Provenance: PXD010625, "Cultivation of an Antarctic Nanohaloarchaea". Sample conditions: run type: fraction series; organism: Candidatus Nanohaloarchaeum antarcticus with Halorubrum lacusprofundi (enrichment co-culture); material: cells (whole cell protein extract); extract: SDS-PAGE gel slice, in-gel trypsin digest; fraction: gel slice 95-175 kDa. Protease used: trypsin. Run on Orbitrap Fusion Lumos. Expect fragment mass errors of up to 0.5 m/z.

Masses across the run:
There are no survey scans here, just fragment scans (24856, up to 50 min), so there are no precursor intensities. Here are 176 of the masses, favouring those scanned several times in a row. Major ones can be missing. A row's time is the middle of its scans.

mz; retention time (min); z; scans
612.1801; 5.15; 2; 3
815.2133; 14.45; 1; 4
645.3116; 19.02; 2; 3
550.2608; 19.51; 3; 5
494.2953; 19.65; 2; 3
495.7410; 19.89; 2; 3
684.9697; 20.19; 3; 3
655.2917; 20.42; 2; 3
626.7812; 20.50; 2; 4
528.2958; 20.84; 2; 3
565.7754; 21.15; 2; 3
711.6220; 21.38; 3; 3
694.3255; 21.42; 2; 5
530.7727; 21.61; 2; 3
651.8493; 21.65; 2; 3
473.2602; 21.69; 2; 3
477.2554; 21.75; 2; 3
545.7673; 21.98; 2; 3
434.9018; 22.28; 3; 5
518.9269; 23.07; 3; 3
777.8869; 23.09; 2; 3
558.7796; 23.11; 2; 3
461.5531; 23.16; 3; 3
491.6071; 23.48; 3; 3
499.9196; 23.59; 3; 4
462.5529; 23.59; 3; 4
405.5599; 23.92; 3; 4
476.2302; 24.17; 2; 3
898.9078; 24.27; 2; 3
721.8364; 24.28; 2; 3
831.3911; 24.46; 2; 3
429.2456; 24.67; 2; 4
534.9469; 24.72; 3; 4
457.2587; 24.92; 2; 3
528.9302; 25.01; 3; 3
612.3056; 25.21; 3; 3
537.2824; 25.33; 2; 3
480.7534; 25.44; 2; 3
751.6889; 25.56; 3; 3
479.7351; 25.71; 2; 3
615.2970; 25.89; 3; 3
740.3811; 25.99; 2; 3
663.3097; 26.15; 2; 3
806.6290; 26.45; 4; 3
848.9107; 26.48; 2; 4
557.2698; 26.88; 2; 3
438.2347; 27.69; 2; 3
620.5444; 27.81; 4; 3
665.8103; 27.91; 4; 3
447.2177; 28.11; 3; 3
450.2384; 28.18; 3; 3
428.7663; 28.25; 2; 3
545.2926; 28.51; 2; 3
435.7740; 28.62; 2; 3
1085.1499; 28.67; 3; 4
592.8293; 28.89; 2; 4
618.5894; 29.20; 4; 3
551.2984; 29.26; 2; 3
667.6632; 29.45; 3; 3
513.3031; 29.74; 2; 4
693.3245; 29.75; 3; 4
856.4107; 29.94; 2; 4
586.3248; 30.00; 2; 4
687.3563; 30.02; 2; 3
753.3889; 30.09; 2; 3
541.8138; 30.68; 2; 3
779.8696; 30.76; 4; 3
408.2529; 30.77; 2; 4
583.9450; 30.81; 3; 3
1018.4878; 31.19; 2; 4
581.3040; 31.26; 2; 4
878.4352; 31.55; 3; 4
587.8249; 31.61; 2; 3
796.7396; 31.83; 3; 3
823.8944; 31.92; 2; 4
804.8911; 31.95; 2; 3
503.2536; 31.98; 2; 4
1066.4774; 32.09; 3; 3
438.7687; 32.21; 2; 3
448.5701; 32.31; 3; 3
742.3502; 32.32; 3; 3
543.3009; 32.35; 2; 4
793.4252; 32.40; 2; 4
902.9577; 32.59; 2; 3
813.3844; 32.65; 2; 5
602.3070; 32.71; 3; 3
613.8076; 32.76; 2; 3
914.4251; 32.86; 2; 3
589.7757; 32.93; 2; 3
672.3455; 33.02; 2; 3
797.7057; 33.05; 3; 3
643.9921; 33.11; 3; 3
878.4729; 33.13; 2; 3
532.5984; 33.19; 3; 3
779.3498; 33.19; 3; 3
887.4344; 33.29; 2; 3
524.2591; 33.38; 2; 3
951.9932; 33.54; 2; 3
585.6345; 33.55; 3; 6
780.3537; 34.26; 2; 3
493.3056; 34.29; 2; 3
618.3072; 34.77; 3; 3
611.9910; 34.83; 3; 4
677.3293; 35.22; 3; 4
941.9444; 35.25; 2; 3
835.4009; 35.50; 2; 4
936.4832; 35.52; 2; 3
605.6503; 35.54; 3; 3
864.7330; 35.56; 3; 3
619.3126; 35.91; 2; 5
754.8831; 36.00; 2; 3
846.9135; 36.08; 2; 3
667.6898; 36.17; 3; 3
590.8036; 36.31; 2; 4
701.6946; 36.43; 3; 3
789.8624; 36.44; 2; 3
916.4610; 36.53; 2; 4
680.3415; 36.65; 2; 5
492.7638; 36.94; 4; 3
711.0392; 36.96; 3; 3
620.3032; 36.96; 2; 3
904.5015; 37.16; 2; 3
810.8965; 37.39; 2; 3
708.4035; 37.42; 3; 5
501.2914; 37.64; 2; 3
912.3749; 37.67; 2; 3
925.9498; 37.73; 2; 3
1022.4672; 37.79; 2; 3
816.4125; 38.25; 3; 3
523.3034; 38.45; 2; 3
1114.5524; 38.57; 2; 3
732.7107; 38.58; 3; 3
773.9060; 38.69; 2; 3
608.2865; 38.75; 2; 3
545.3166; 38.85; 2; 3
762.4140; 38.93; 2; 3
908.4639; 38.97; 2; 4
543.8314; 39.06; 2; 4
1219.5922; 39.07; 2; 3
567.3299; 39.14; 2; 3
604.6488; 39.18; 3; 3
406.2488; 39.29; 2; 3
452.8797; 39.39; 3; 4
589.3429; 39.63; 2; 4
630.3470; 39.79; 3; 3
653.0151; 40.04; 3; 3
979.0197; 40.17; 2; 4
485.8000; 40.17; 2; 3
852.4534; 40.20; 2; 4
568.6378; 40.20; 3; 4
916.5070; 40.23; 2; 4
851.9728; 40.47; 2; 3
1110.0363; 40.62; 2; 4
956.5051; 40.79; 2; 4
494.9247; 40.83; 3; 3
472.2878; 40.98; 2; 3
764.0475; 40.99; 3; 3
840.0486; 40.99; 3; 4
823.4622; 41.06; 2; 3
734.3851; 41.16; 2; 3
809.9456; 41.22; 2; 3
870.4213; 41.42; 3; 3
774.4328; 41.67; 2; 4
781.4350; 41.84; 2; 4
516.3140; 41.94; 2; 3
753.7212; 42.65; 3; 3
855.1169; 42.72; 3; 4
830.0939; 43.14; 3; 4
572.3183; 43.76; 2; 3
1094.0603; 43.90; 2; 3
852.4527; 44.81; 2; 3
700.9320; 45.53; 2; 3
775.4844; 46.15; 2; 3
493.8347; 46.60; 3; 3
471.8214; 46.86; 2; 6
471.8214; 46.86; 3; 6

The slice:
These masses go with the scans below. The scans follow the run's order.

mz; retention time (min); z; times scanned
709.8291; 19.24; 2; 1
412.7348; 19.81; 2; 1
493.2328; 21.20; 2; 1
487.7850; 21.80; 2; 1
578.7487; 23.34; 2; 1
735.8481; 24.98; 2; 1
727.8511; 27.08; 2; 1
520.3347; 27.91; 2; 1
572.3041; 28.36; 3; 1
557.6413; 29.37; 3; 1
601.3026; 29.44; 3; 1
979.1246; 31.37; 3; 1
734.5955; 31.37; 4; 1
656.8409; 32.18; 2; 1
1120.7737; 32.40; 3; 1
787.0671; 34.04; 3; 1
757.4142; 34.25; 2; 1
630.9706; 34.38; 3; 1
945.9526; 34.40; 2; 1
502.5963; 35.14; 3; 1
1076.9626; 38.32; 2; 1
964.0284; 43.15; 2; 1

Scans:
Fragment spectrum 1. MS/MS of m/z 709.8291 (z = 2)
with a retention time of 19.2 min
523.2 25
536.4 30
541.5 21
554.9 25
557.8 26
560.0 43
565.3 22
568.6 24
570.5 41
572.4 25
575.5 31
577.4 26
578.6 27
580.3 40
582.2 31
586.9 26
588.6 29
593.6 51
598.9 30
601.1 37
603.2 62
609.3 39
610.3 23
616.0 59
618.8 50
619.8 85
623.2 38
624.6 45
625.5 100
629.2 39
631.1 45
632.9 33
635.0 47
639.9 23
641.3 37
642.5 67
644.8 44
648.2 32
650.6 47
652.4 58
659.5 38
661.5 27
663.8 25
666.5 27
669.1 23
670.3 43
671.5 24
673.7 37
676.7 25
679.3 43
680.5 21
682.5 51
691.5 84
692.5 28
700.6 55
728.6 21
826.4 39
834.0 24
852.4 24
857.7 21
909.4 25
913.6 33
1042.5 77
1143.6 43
Candidate: RSPTQAGQSETQE, moderate
Ion assignments: b5 (570.5), b8 (826.4), b9 (913.6), b10 (1042.5), b11 (1143.6)

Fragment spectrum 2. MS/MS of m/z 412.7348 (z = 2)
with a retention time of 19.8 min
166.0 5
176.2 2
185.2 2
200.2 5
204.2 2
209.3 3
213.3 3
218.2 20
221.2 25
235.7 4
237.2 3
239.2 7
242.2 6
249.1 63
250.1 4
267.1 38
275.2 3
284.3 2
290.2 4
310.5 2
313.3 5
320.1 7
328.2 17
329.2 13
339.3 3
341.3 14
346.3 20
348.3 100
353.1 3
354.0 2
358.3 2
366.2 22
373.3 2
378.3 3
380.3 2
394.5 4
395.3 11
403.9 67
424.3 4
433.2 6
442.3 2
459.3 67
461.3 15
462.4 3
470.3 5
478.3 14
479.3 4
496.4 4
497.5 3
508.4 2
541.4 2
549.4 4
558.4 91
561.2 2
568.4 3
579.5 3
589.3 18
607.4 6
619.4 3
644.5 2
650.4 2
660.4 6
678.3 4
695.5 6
Candidate: EHVLQAK, very high
Ion assignments: y2-H2O (200.2), y2 (218.2), a2 (239.2), b2-H2O (249.1), b2 (267.1), y3-H2O (328.2), y3 (346.3), y6²⁺ (348.3), b3 (366.2), precursor-H2O²⁺ (403.9), y4-NH3 (442.3), y4 (459.3), b4-H2O (461.3), b4-H2O 13C (462.4), b4 (479.3), y5-NH3 (541.4), y5 (558.4), b5-H2O (589.3), b5 (607.4), b6-H2O (660.4), y6 (695.5)

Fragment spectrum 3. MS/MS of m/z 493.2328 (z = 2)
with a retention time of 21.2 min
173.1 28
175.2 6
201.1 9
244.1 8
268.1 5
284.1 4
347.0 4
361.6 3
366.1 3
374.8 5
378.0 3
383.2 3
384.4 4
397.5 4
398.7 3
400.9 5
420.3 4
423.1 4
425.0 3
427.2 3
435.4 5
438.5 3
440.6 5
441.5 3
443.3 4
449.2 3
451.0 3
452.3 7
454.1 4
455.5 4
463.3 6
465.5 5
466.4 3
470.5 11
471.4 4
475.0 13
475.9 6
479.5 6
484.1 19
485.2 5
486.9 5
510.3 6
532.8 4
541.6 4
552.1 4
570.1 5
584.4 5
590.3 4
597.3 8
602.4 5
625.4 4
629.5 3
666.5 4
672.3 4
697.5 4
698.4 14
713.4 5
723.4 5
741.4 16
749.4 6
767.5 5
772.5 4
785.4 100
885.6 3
Candidate: TVSTSYGDR, very high
Ion assignments: a2 (173.1), y1 (175.2), b2 (201.1), precursor-H2O²⁺ (484.1), y4 (510.3), y5 (597.3), y6 (698.4), y7-H2O (767.5), y7 (785.4)

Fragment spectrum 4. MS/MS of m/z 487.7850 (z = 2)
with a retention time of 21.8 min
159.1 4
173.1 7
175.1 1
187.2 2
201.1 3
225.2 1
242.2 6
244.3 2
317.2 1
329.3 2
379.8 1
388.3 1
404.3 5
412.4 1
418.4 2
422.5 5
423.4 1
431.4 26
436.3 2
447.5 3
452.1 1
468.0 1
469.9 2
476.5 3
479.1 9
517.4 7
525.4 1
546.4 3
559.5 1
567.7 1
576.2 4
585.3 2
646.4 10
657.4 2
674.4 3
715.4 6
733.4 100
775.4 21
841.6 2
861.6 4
Candidate: LKSELSAAR, very high
Ion assignments: b2 (242.2), y3 (317.2), y4 (404.3), y8²⁺ (431.4), precursor-H2O²⁺ (479.1), y5 (517.4), y6 (646.4), y7-H2O (715.4), y7 (733.4), y8 (861.6)

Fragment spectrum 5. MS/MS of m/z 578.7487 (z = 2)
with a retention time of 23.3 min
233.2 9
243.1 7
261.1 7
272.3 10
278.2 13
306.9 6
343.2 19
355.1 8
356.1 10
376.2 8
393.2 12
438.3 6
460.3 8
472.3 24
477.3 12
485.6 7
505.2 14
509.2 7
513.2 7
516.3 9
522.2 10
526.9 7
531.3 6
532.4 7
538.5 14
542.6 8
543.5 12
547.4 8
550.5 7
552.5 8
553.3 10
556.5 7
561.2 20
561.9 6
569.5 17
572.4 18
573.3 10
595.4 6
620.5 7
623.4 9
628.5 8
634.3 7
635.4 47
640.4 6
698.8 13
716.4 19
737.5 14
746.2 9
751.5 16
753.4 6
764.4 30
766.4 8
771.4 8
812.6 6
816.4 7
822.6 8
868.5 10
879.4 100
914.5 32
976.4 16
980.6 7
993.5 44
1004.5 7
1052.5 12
Candidate: YNDEYEAPR, very high
Ion assignments: b2-NH3 (261.1), y2 (272.3), b2 (278.2), y3 (343.2), b3-NH3 (376.2), b3 (393.2), y4 (472.3), b4-NH3 (505.2), b4 (522.2), y5 (635.4), y6 (764.4), y7 (879.4), y8-NH3 (976.4), y8 (993.5)

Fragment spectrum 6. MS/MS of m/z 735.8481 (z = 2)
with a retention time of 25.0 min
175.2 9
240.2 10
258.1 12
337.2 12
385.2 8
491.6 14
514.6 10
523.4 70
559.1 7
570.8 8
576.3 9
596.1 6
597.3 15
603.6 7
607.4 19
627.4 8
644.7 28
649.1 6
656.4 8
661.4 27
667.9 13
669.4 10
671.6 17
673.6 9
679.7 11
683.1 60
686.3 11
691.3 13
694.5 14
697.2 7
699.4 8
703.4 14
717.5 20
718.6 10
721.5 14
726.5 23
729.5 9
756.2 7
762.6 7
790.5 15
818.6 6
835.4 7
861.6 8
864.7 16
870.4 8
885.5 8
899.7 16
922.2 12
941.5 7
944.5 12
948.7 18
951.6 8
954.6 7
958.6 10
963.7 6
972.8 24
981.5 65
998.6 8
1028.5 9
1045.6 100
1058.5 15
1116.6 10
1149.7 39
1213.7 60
Candidate: EQPAPSAEPM[Oxidation]IER, very high
Ion assignments: y1 (175.2), b2-H2O (240.2), b2 (258.1), b3-H2O (337.2), b5 or y9²⁺ (523.4), y10²⁺ (559.1), y11²⁺ (607.4), y5 (661.4), y12²⁺ (671.6), y6 (790.5), y7 (861.6), y8 (948.7), y9 (1045.6), y10 (1116.6), b11-H2O (1149.7), y11 (1213.7)

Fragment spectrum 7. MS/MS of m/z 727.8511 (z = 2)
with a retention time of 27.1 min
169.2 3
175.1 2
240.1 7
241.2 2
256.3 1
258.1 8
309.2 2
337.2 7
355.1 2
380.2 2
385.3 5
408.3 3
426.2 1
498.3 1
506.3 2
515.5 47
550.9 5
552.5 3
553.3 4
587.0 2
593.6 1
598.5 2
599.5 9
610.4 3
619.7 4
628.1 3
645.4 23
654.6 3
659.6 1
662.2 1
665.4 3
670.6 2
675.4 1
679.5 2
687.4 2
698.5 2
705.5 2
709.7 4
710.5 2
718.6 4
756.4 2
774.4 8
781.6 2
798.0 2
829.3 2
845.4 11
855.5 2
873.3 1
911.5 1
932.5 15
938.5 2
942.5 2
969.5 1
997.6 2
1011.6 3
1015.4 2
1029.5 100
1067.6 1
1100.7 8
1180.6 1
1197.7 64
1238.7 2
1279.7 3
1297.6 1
Against scan 6, this peptide measures about 15.99 Da lighter. Shared peaks include that scan's b2 and y1. Moved by the same mass: that scan's y5 to 645.4, y6 to 774.4, y7 to 845.4, y8 to 932.5, y9 to 1029.5.
Candidate: EQPAPSAEPMIER, very high
Ion assignments: y1 (175.1), b2-H2O (240.1), b2 (258.1), b3-H2O (337.2), b4-H2O (408.3), y9²⁺ (515.5), y10²⁺ (550.9), y11²⁺ (599.5), b6 (610.4), y5 (645.4), y12-H2O²⁺ (654.6), y6 (774.4), y7 (845.4), y8 (932.5), y9-H2O (1011.6), y9 (1029.5), y10 (1100.7), y11 (1197.7)

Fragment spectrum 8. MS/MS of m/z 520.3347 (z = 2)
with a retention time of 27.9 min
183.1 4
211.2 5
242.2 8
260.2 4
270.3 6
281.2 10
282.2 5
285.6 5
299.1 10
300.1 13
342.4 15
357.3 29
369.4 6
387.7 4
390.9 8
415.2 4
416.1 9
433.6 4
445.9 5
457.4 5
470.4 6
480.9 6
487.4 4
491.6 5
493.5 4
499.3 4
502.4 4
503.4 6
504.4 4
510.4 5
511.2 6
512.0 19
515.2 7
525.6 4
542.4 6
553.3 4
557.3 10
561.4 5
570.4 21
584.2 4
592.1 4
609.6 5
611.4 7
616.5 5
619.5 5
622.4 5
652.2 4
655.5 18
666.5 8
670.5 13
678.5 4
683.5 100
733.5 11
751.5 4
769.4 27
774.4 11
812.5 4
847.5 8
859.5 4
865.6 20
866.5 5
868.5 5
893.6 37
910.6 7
Candidate: RTQAILPLK, very high
Ion assignments: y2-H2O (242.2), y2 (260.2), b6²⁺ (342.4), y3 (357.3), b4 (457.4), y4 (470.4), b5-NH3 (553.3), b5 (570.4), a6 (655.5), b6-NH3 (666.5), b6 (683.5), y8-H2O or a8 (865.6), b8 (893.6)

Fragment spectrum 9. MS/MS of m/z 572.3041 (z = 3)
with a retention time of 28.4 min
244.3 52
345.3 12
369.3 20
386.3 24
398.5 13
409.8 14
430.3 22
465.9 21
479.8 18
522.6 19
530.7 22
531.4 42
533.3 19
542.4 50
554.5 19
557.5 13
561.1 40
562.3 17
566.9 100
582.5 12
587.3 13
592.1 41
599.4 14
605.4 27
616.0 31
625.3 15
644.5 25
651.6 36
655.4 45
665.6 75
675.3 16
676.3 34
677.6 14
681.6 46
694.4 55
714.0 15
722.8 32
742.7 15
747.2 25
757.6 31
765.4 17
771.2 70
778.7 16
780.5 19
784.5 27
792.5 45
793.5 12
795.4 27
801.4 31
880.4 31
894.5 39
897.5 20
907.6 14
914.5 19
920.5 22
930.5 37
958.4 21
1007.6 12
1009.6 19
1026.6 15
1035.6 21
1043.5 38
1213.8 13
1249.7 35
Candidate: GGRFDREIEIGVPNR, very high
Ion assignments: b6²⁺ (345.3), y3-NH3 (369.3), y3 (386.3), b7²⁺ (409.8), b9²⁺ (530.7), b5 (533.3), y5 (542.4), b10²⁺ (587.3), y10²⁺ (592.1), b11²⁺ (616.0), y6 (655.4), b12²⁺ (665.6), b13²⁺ or y12-H2O²⁺ (714.0), y12²⁺ (722.8), b14²⁺ (771.2), y7 (784.5), y13²⁺ (801.4), y8 (897.5), y9-NH3 (1009.6), y9 (1026.6)

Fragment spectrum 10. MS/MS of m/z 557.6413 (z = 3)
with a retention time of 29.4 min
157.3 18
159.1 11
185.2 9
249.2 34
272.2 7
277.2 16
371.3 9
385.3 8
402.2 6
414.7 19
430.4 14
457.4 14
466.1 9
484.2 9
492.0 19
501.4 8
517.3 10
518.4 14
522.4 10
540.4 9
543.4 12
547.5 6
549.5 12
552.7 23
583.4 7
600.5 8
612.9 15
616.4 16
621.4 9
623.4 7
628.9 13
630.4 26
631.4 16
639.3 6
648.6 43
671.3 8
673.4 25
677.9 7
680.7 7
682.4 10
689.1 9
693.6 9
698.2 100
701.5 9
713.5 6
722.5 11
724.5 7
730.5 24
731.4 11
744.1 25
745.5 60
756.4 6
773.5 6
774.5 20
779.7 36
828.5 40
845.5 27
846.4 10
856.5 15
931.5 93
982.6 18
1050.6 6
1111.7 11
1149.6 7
Candidate: LYVAIEHATPSGSVVK, very high
Ion assignments: a2 (249.2), b2 (277.2), y11³⁺ (371.3), y10²⁺ (492.0), y11-H2O²⁺ (547.5), y12²⁺ (612.9), y13-H2O²⁺ (639.3), y13²⁺ (648.6), b6-H2O (671.3), y7 (673.4), y14²⁺ (698.2), b14²⁺ (713.5), y8-H2O (756.4), y8 (774.5), y15²⁺ (779.7), y9-NH3 (828.5), y9 (845.5), y9 13C (846.4), y10 (982.6), y11 (1111.7)

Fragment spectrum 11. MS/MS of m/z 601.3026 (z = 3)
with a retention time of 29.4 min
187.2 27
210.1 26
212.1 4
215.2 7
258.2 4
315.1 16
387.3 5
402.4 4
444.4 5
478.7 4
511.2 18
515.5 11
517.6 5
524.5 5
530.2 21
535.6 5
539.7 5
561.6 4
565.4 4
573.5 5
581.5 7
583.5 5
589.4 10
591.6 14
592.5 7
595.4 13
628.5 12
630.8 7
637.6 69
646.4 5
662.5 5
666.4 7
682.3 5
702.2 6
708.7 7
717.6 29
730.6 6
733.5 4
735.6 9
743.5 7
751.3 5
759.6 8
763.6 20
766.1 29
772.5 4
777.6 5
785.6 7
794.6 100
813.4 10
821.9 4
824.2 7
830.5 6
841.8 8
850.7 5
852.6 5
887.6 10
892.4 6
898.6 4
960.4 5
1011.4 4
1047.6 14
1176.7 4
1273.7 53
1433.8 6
Candidate: TLGPC[Carbamidomethyl]PEC[Carbamidomethyl]GSDLLVRK, very high
Ion assignments: a2 (187.2), b2 (215.2), y5²⁺ (315.1), y3 (402.4), y8²⁺ (444.4), y13³⁺ or b5-H2O (511.2), y4 (515.5), y9²⁺ (524.5), b10²⁺ or y14³⁺ (530.2), precursor-H2O³⁺ (595.4), y5 (628.5), y11²⁺ (637.6), y12²⁺ (717.6), y6 (743.5), y13²⁺ (766.1), y14²⁺ (794.6), y7 (830.5), y8 (887.6), y9 (1047.6), y10 (1176.7), y11 (1273.7), y12 (1433.8)

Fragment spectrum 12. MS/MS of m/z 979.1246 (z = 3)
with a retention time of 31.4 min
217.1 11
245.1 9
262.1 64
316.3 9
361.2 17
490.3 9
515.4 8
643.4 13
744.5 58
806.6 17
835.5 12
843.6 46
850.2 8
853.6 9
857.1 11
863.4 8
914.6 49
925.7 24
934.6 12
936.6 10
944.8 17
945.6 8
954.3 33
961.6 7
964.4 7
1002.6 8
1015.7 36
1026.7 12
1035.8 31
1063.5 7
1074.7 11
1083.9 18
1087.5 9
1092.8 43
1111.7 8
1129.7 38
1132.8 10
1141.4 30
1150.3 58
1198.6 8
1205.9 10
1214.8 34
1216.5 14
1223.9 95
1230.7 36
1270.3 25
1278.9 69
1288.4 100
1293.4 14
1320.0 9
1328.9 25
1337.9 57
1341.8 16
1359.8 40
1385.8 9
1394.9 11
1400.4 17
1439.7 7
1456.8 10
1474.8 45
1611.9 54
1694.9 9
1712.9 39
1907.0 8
Candidate: FNVEFDNYGHTHDETNTAVTQQLVR, very high
Ion assignments: b2-NH3 (245.1), b2 (262.1), b3 (361.2), b4 (490.3), y4 (515.4), y5 (643.4), y6 (744.5), y14²⁺ (806.6), y7 (843.6), b14²⁺ (853.6), y15²⁺ (857.1), y8 (914.6), y16²⁺ (925.7), y17²⁺ (954.3), b17-H2O²⁺ (1002.6), y9 (1015.7), y18-H2O²⁺ (1026.7), y18²⁺ (1035.8), b19-H2O²⁺ (1087.5), y19²⁺ (1092.8), y10-H2O (1111.7), y10 (1129.7), y20²⁺ (1150.3), y21²⁺ (1223.9), y11 (1230.7), y22²⁺ (1288.4), y23²⁺ (1337.9), y12-H2O (1341.8), y12 (1359.8), y24-H2O²⁺ (1385.8), y24²⁺ (1394.9), y13-H2O (1456.8), y13 (1474.8), y14 (1611.9), y15 (1712.9), y17 (1907.0)

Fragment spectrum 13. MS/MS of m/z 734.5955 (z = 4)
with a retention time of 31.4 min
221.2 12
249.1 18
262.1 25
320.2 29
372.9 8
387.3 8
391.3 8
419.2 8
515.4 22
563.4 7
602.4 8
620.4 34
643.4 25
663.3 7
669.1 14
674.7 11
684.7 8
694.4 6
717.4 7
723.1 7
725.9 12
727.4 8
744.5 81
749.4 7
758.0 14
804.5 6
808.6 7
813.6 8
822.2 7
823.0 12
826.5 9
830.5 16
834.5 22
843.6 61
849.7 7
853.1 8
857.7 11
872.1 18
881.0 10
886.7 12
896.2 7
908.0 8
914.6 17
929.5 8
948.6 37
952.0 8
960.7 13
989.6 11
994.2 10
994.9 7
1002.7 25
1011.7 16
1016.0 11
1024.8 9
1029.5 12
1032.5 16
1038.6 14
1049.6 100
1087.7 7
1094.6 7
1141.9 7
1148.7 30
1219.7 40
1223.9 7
The same neutral mass as scan 12, at another charge and at about the same time. Shared peaks include that scan's b2, y4, y5, y6, y7, y8 and y21²⁺.
Candidate: FNVEFDNYGHTHDETNTAVTQQLVR, very high
Ion assignments: b2 (262.1), y6²⁺ (372.9), y3 (387.3), y4 (515.4), b5-NH3 (620.4), y5 (643.4), b17³⁺ (674.7), y6-NH3 (727.4), y6 (744.5), y7-NH3 (826.5), y7 (843.6), y8 (914.6), b16-H2O²⁺ (952.0), b17-H2O²⁺ (1002.7), b17²⁺ (1011.7), b8 (1029.5), b19-H2O²⁺ (1087.7), y21²⁺ (1223.9)

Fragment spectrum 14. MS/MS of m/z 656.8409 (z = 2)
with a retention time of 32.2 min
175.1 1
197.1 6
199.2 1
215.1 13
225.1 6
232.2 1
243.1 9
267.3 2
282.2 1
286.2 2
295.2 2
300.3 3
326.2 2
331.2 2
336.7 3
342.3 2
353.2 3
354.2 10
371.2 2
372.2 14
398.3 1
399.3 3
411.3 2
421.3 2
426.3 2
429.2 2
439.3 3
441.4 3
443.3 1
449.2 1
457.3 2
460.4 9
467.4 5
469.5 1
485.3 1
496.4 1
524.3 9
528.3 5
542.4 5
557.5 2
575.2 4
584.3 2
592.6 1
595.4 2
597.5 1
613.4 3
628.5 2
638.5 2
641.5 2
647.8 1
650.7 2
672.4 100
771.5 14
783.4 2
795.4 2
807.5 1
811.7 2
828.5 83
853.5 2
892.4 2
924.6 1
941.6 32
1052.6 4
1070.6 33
Candidate: EIEIGVPDEVGR, very high
Ion assignments: a2 or y2-NH3 (215.1), b2-H2O (225.1), b2 (243.1), y3 (331.2), y6²⁺ (336.7), b3-H2O (354.2), b3 (372.2), y4 (460.4), b4-H2O (467.4), b5-H2O (524.3), b5 (542.4), y5 (575.2), a6 (613.4), b6 (641.5), y6 (672.4), y7 (771.5), y8 (828.5), y9 (941.6), y10-H2O (1052.6), y10 (1070.6)

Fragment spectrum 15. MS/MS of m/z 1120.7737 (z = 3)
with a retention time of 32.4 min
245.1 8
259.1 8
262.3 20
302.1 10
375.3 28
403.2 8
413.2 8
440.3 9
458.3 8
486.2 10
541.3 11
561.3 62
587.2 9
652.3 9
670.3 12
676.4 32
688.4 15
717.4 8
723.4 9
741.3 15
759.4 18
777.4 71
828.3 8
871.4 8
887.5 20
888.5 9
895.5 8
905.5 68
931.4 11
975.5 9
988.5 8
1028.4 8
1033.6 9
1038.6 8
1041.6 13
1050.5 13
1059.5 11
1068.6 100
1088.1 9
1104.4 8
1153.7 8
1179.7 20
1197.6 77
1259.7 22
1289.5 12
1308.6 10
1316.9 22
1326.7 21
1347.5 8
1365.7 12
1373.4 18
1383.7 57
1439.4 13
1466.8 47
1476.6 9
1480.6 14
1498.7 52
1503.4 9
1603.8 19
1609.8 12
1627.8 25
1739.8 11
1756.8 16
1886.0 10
Candidate: EAAADETAGDGADDGEEEEDGEEYQTDWLSR, very high
Ion assignments: y2-NH3 (245.1), y2 (262.3), y3 (375.3), b5-H2O (440.3), b5 (458.3), y4 (561.3), b6 (587.2), b7-H2O (670.3), y5 (676.4), b7 (688.4), b8-H2O (741.3), b8 (759.4), y6 (777.4), y7-H2O (887.5), y7-H2O 13C (888.5), y7 (905.5), b10 (931.4), b11 (988.5), y8-H2O (1050.5), b12 (1059.5), y8 (1068.6), y9 (1197.6), b14 (1289.5), y10-H2O (1308.6), y10 (1326.7), y11-H2O (1365.7), y11 (1383.7), y12-H2O (1480.6), y12 (1498.7), y13-H2O (1609.8), y13 (1627.8), y14-NH3 (1739.8), y14 (1756.8)

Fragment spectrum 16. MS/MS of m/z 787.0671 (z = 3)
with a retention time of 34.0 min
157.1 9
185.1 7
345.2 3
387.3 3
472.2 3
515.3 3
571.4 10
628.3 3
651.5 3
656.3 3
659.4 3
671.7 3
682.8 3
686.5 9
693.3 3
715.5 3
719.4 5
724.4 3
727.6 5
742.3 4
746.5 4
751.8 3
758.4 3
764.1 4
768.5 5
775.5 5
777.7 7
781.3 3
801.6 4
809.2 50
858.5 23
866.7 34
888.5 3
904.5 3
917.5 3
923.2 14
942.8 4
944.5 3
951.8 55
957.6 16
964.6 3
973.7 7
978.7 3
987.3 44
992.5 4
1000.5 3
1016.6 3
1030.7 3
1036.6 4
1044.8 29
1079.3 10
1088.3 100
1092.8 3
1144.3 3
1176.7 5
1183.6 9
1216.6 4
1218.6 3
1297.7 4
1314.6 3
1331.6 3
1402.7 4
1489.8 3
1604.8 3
Candidate: ALSDAGIDYRNPEVGDDVALLR, very high
Ion assignments: a2 or y1-H2O (157.1), b2 (185.1), b4 (387.3), y4 (472.2), b6 (515.3), y5 (571.4), y6 (686.5), y13²⁺ (727.6), y7 (801.6), y14²⁺ (809.2), y8 (858.5), y15²⁺ (866.7), b9-H2O (888.5), y16²⁺ (923.2), b18²⁺ (944.5), y17²⁺ (951.8), y9 (957.6), y18²⁺ (987.3), b20²⁺ (1036.6), y19²⁺ (1044.8), y20-H2O²⁺ (1079.3), y20²⁺ (1088.3), b11 (1176.7), y11 (1183.6), y12 (1297.7), b13 (1402.7)

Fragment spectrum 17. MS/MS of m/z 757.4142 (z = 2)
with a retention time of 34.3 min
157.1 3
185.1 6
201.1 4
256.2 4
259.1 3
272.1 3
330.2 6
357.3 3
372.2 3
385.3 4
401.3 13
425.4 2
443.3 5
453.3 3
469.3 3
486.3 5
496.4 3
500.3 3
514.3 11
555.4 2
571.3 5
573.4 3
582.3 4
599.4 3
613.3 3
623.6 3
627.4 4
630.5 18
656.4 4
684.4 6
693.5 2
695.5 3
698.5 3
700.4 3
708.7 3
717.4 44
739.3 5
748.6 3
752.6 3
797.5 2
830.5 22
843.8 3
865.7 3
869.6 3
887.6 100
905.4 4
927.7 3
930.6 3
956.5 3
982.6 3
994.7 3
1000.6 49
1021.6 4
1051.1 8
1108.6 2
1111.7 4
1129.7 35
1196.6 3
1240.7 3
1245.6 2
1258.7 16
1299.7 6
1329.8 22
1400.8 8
Candidate: IAAEELGLSGGDIIR, very high
Ion assignments: b2 (185.1), b3 (256.2), a4 (357.3), b4 (385.3), y3 (401.3), a5 (486.3), b5-H2O (496.4), b5 (514.3), y5-H2O (555.4), y5 (573.4), a6 (599.4), y6-NH3 (613.3), b6 (627.4), y6 (630.5), b7 (684.4), y7-NH3 (700.4), y7 (717.4), precursor-H2O²⁺ (748.6), b8 (797.5), y8 (830.5), y9-H2O (869.6), y9 (887.6), y10-H2O (982.6), y10 (1000.6), y11-H2O (1111.7), y11 (1129.7), y12-H2O (1240.7), y12 (1258.7), y13 (1329.8), y14 (1400.8)

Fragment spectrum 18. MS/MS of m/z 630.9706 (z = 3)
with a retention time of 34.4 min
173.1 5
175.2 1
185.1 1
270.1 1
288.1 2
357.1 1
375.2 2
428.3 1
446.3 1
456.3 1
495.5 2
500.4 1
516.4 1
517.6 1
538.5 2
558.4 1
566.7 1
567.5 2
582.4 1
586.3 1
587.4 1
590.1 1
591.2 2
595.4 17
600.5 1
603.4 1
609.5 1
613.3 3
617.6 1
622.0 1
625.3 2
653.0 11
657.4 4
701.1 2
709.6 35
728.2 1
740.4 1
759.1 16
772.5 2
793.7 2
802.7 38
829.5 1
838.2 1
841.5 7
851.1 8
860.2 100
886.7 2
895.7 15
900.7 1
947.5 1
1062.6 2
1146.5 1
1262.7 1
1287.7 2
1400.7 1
Candidate: TADSVIDNFRDVYYGR, very high
Ion assignments: b2 (173.1), b3 (288.1), y9²⁺ (595.4), y10²⁺ (653.0), y5 (657.4), y11²⁺ (709.6), y12²⁺ (759.1), y13²⁺ (802.7), y14-H2O²⁺ (851.1), y14²⁺ (860.2), y15-H2O²⁺ (886.7), y15²⁺ (895.7), y10-NH3 (1287.7)

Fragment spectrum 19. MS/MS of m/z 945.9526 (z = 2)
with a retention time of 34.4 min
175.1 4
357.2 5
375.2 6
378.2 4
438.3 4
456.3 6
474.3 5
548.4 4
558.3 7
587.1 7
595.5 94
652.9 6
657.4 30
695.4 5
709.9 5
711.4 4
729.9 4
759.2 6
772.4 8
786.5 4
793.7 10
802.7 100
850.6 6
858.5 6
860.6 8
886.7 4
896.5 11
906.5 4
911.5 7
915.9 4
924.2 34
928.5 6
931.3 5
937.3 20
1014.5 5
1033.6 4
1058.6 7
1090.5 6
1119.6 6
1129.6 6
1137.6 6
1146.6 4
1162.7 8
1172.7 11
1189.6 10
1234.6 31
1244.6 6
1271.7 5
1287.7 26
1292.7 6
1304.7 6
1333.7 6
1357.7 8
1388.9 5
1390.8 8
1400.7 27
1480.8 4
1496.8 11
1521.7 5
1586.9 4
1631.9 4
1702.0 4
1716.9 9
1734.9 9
The same neutral mass as scan 18, at another charge and at about the same time. Recurring here: that scan's y5, y9²⁺, y10²⁺ and y13²⁺.
Candidate: TADSVIDNFRDVYYGR, very high
Ion assignments: y1 (175.1), b4-H2O (357.2), b4 (375.2), y3-NH3 (378.2), b5-H2O (456.3), b5 (474.3), y4 (558.3), y9²⁺ (595.5), y10²⁺ (652.9), y5 (657.4), y6 (772.4), y13²⁺ (802.7), y7-NH3 (911.5), y7 (928.5), precursor-H2O²⁺ (937.3), y8-NH3 (1058.6), b10 (1119.6), y9-NH3 (1172.7), y9 (1189.6), b11 (1234.6), y10-NH3 (1287.7), y10 (1304.7), b12 (1333.7), y11-NH3 (1400.7), b13 (1496.8), y13-NH3 (1586.9), a14 (1631.9), b15 (1716.9)

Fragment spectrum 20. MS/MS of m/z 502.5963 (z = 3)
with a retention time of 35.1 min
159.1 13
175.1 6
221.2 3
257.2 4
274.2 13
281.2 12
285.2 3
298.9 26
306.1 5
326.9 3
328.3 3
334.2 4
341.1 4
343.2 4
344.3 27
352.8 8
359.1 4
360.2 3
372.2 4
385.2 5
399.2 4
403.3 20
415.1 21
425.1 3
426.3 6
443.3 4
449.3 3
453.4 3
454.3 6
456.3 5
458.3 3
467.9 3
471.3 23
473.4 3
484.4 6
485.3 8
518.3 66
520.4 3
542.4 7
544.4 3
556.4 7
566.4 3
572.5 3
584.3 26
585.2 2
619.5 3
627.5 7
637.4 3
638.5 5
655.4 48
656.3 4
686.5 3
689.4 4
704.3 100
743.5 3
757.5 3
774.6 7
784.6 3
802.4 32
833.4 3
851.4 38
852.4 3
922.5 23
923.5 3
Candidate: KQDVIAFWDEVR, very high
Ion assignments: immonium W (159.1), y1 (175.1), y2 (274.2), b6²⁺ (328.3), y5²⁺ (352.8), b3 (372.2), y3 (403.3), y6²⁺ (426.3), b4-NH3 (454.3), b4 (471.3), y4 (518.3), b5 (584.3), b5 13C (585.2), b6-H2O (637.4), b6 (655.4), b6 13C (656.3), y11²⁺ (689.4), y5 (704.3), b7 (802.4), y6-H2O (833.4), y6 (851.4), y6 13C (852.4), y7 (922.5), y7 13C (923.5)

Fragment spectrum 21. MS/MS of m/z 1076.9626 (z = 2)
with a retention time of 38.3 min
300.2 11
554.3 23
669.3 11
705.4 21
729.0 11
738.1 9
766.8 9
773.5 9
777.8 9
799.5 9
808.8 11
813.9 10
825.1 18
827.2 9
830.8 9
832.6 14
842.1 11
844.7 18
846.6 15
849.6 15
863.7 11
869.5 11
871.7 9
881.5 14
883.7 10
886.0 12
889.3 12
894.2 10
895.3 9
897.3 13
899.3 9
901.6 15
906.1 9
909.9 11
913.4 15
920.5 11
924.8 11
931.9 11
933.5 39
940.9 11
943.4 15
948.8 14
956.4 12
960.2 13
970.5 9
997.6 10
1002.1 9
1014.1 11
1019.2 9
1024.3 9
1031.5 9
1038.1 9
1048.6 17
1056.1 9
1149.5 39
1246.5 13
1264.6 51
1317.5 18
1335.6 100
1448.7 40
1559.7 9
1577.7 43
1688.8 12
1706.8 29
Candidate: ADLFEEIADTDTYDSYER, very high
Ion assignments: b3 (300.2), y4 (554.3), y5 (669.3), b6 (705.4), y7 (933.5), y8-NH3 (1031.5), y8 (1048.6), y9 (1149.5), y10-H2O (1246.5), y10 (1264.6), y11-H2O (1317.5), y11 (1335.6), y12 (1448.7), y13-H2O (1559.7), y13 (1577.7), y14 (1706.8)

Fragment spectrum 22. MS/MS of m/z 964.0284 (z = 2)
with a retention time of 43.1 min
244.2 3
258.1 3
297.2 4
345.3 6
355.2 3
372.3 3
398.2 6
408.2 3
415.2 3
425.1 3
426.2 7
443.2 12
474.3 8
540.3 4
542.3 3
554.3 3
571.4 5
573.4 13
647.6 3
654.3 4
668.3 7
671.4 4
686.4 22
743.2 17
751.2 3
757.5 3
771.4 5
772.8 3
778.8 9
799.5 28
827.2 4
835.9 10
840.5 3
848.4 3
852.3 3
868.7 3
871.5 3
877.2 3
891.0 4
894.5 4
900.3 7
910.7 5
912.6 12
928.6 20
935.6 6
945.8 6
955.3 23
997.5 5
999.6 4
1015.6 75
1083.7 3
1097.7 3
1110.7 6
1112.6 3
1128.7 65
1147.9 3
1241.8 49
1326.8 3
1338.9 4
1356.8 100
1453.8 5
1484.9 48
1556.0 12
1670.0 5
Candidate: no reliable match

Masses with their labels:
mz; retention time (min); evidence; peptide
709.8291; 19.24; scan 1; RSPTQAGQSETQE (uncertain)
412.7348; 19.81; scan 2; EHVLQAK
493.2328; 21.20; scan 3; TVSTSYGDR
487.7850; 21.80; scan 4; LKSELSAAR
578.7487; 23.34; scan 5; YNDEYEAPR
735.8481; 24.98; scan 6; EQPAPSAEPM[Oxidation]IER
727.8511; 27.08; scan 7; EQPAPSAEPMIER
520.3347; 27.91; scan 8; RTQAILPLK
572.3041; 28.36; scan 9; GGRFDREIEIGVPNR
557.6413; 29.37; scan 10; LYVAIEHATPSGSVVK
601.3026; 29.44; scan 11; TLGPC[Carbamidomethyl]PEC[Carbamidomethyl]GSDLLVRK
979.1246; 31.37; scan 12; FNVEFDNYGHTHDETNTAVTQQLVR
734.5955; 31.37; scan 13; FNVEFDNYGHTHDETNTAVTQQLVR
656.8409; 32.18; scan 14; EIEIGVPDEVGR
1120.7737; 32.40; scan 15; EAAADETAGDGADDGEEEEDGEEYQTDWLSR
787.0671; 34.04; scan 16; ALSDAGIDYRNPEVGDDVALLR
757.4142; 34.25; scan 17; IAAEELGLSGGDIIR
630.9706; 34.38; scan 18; TADSVIDNFRDVYYGR
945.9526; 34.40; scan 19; TADSVIDNFRDVYYGR
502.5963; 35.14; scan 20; KQDVIAFWDEVR
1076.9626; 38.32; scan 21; ADLFEEIADTDTYDSYER
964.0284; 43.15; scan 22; unassigned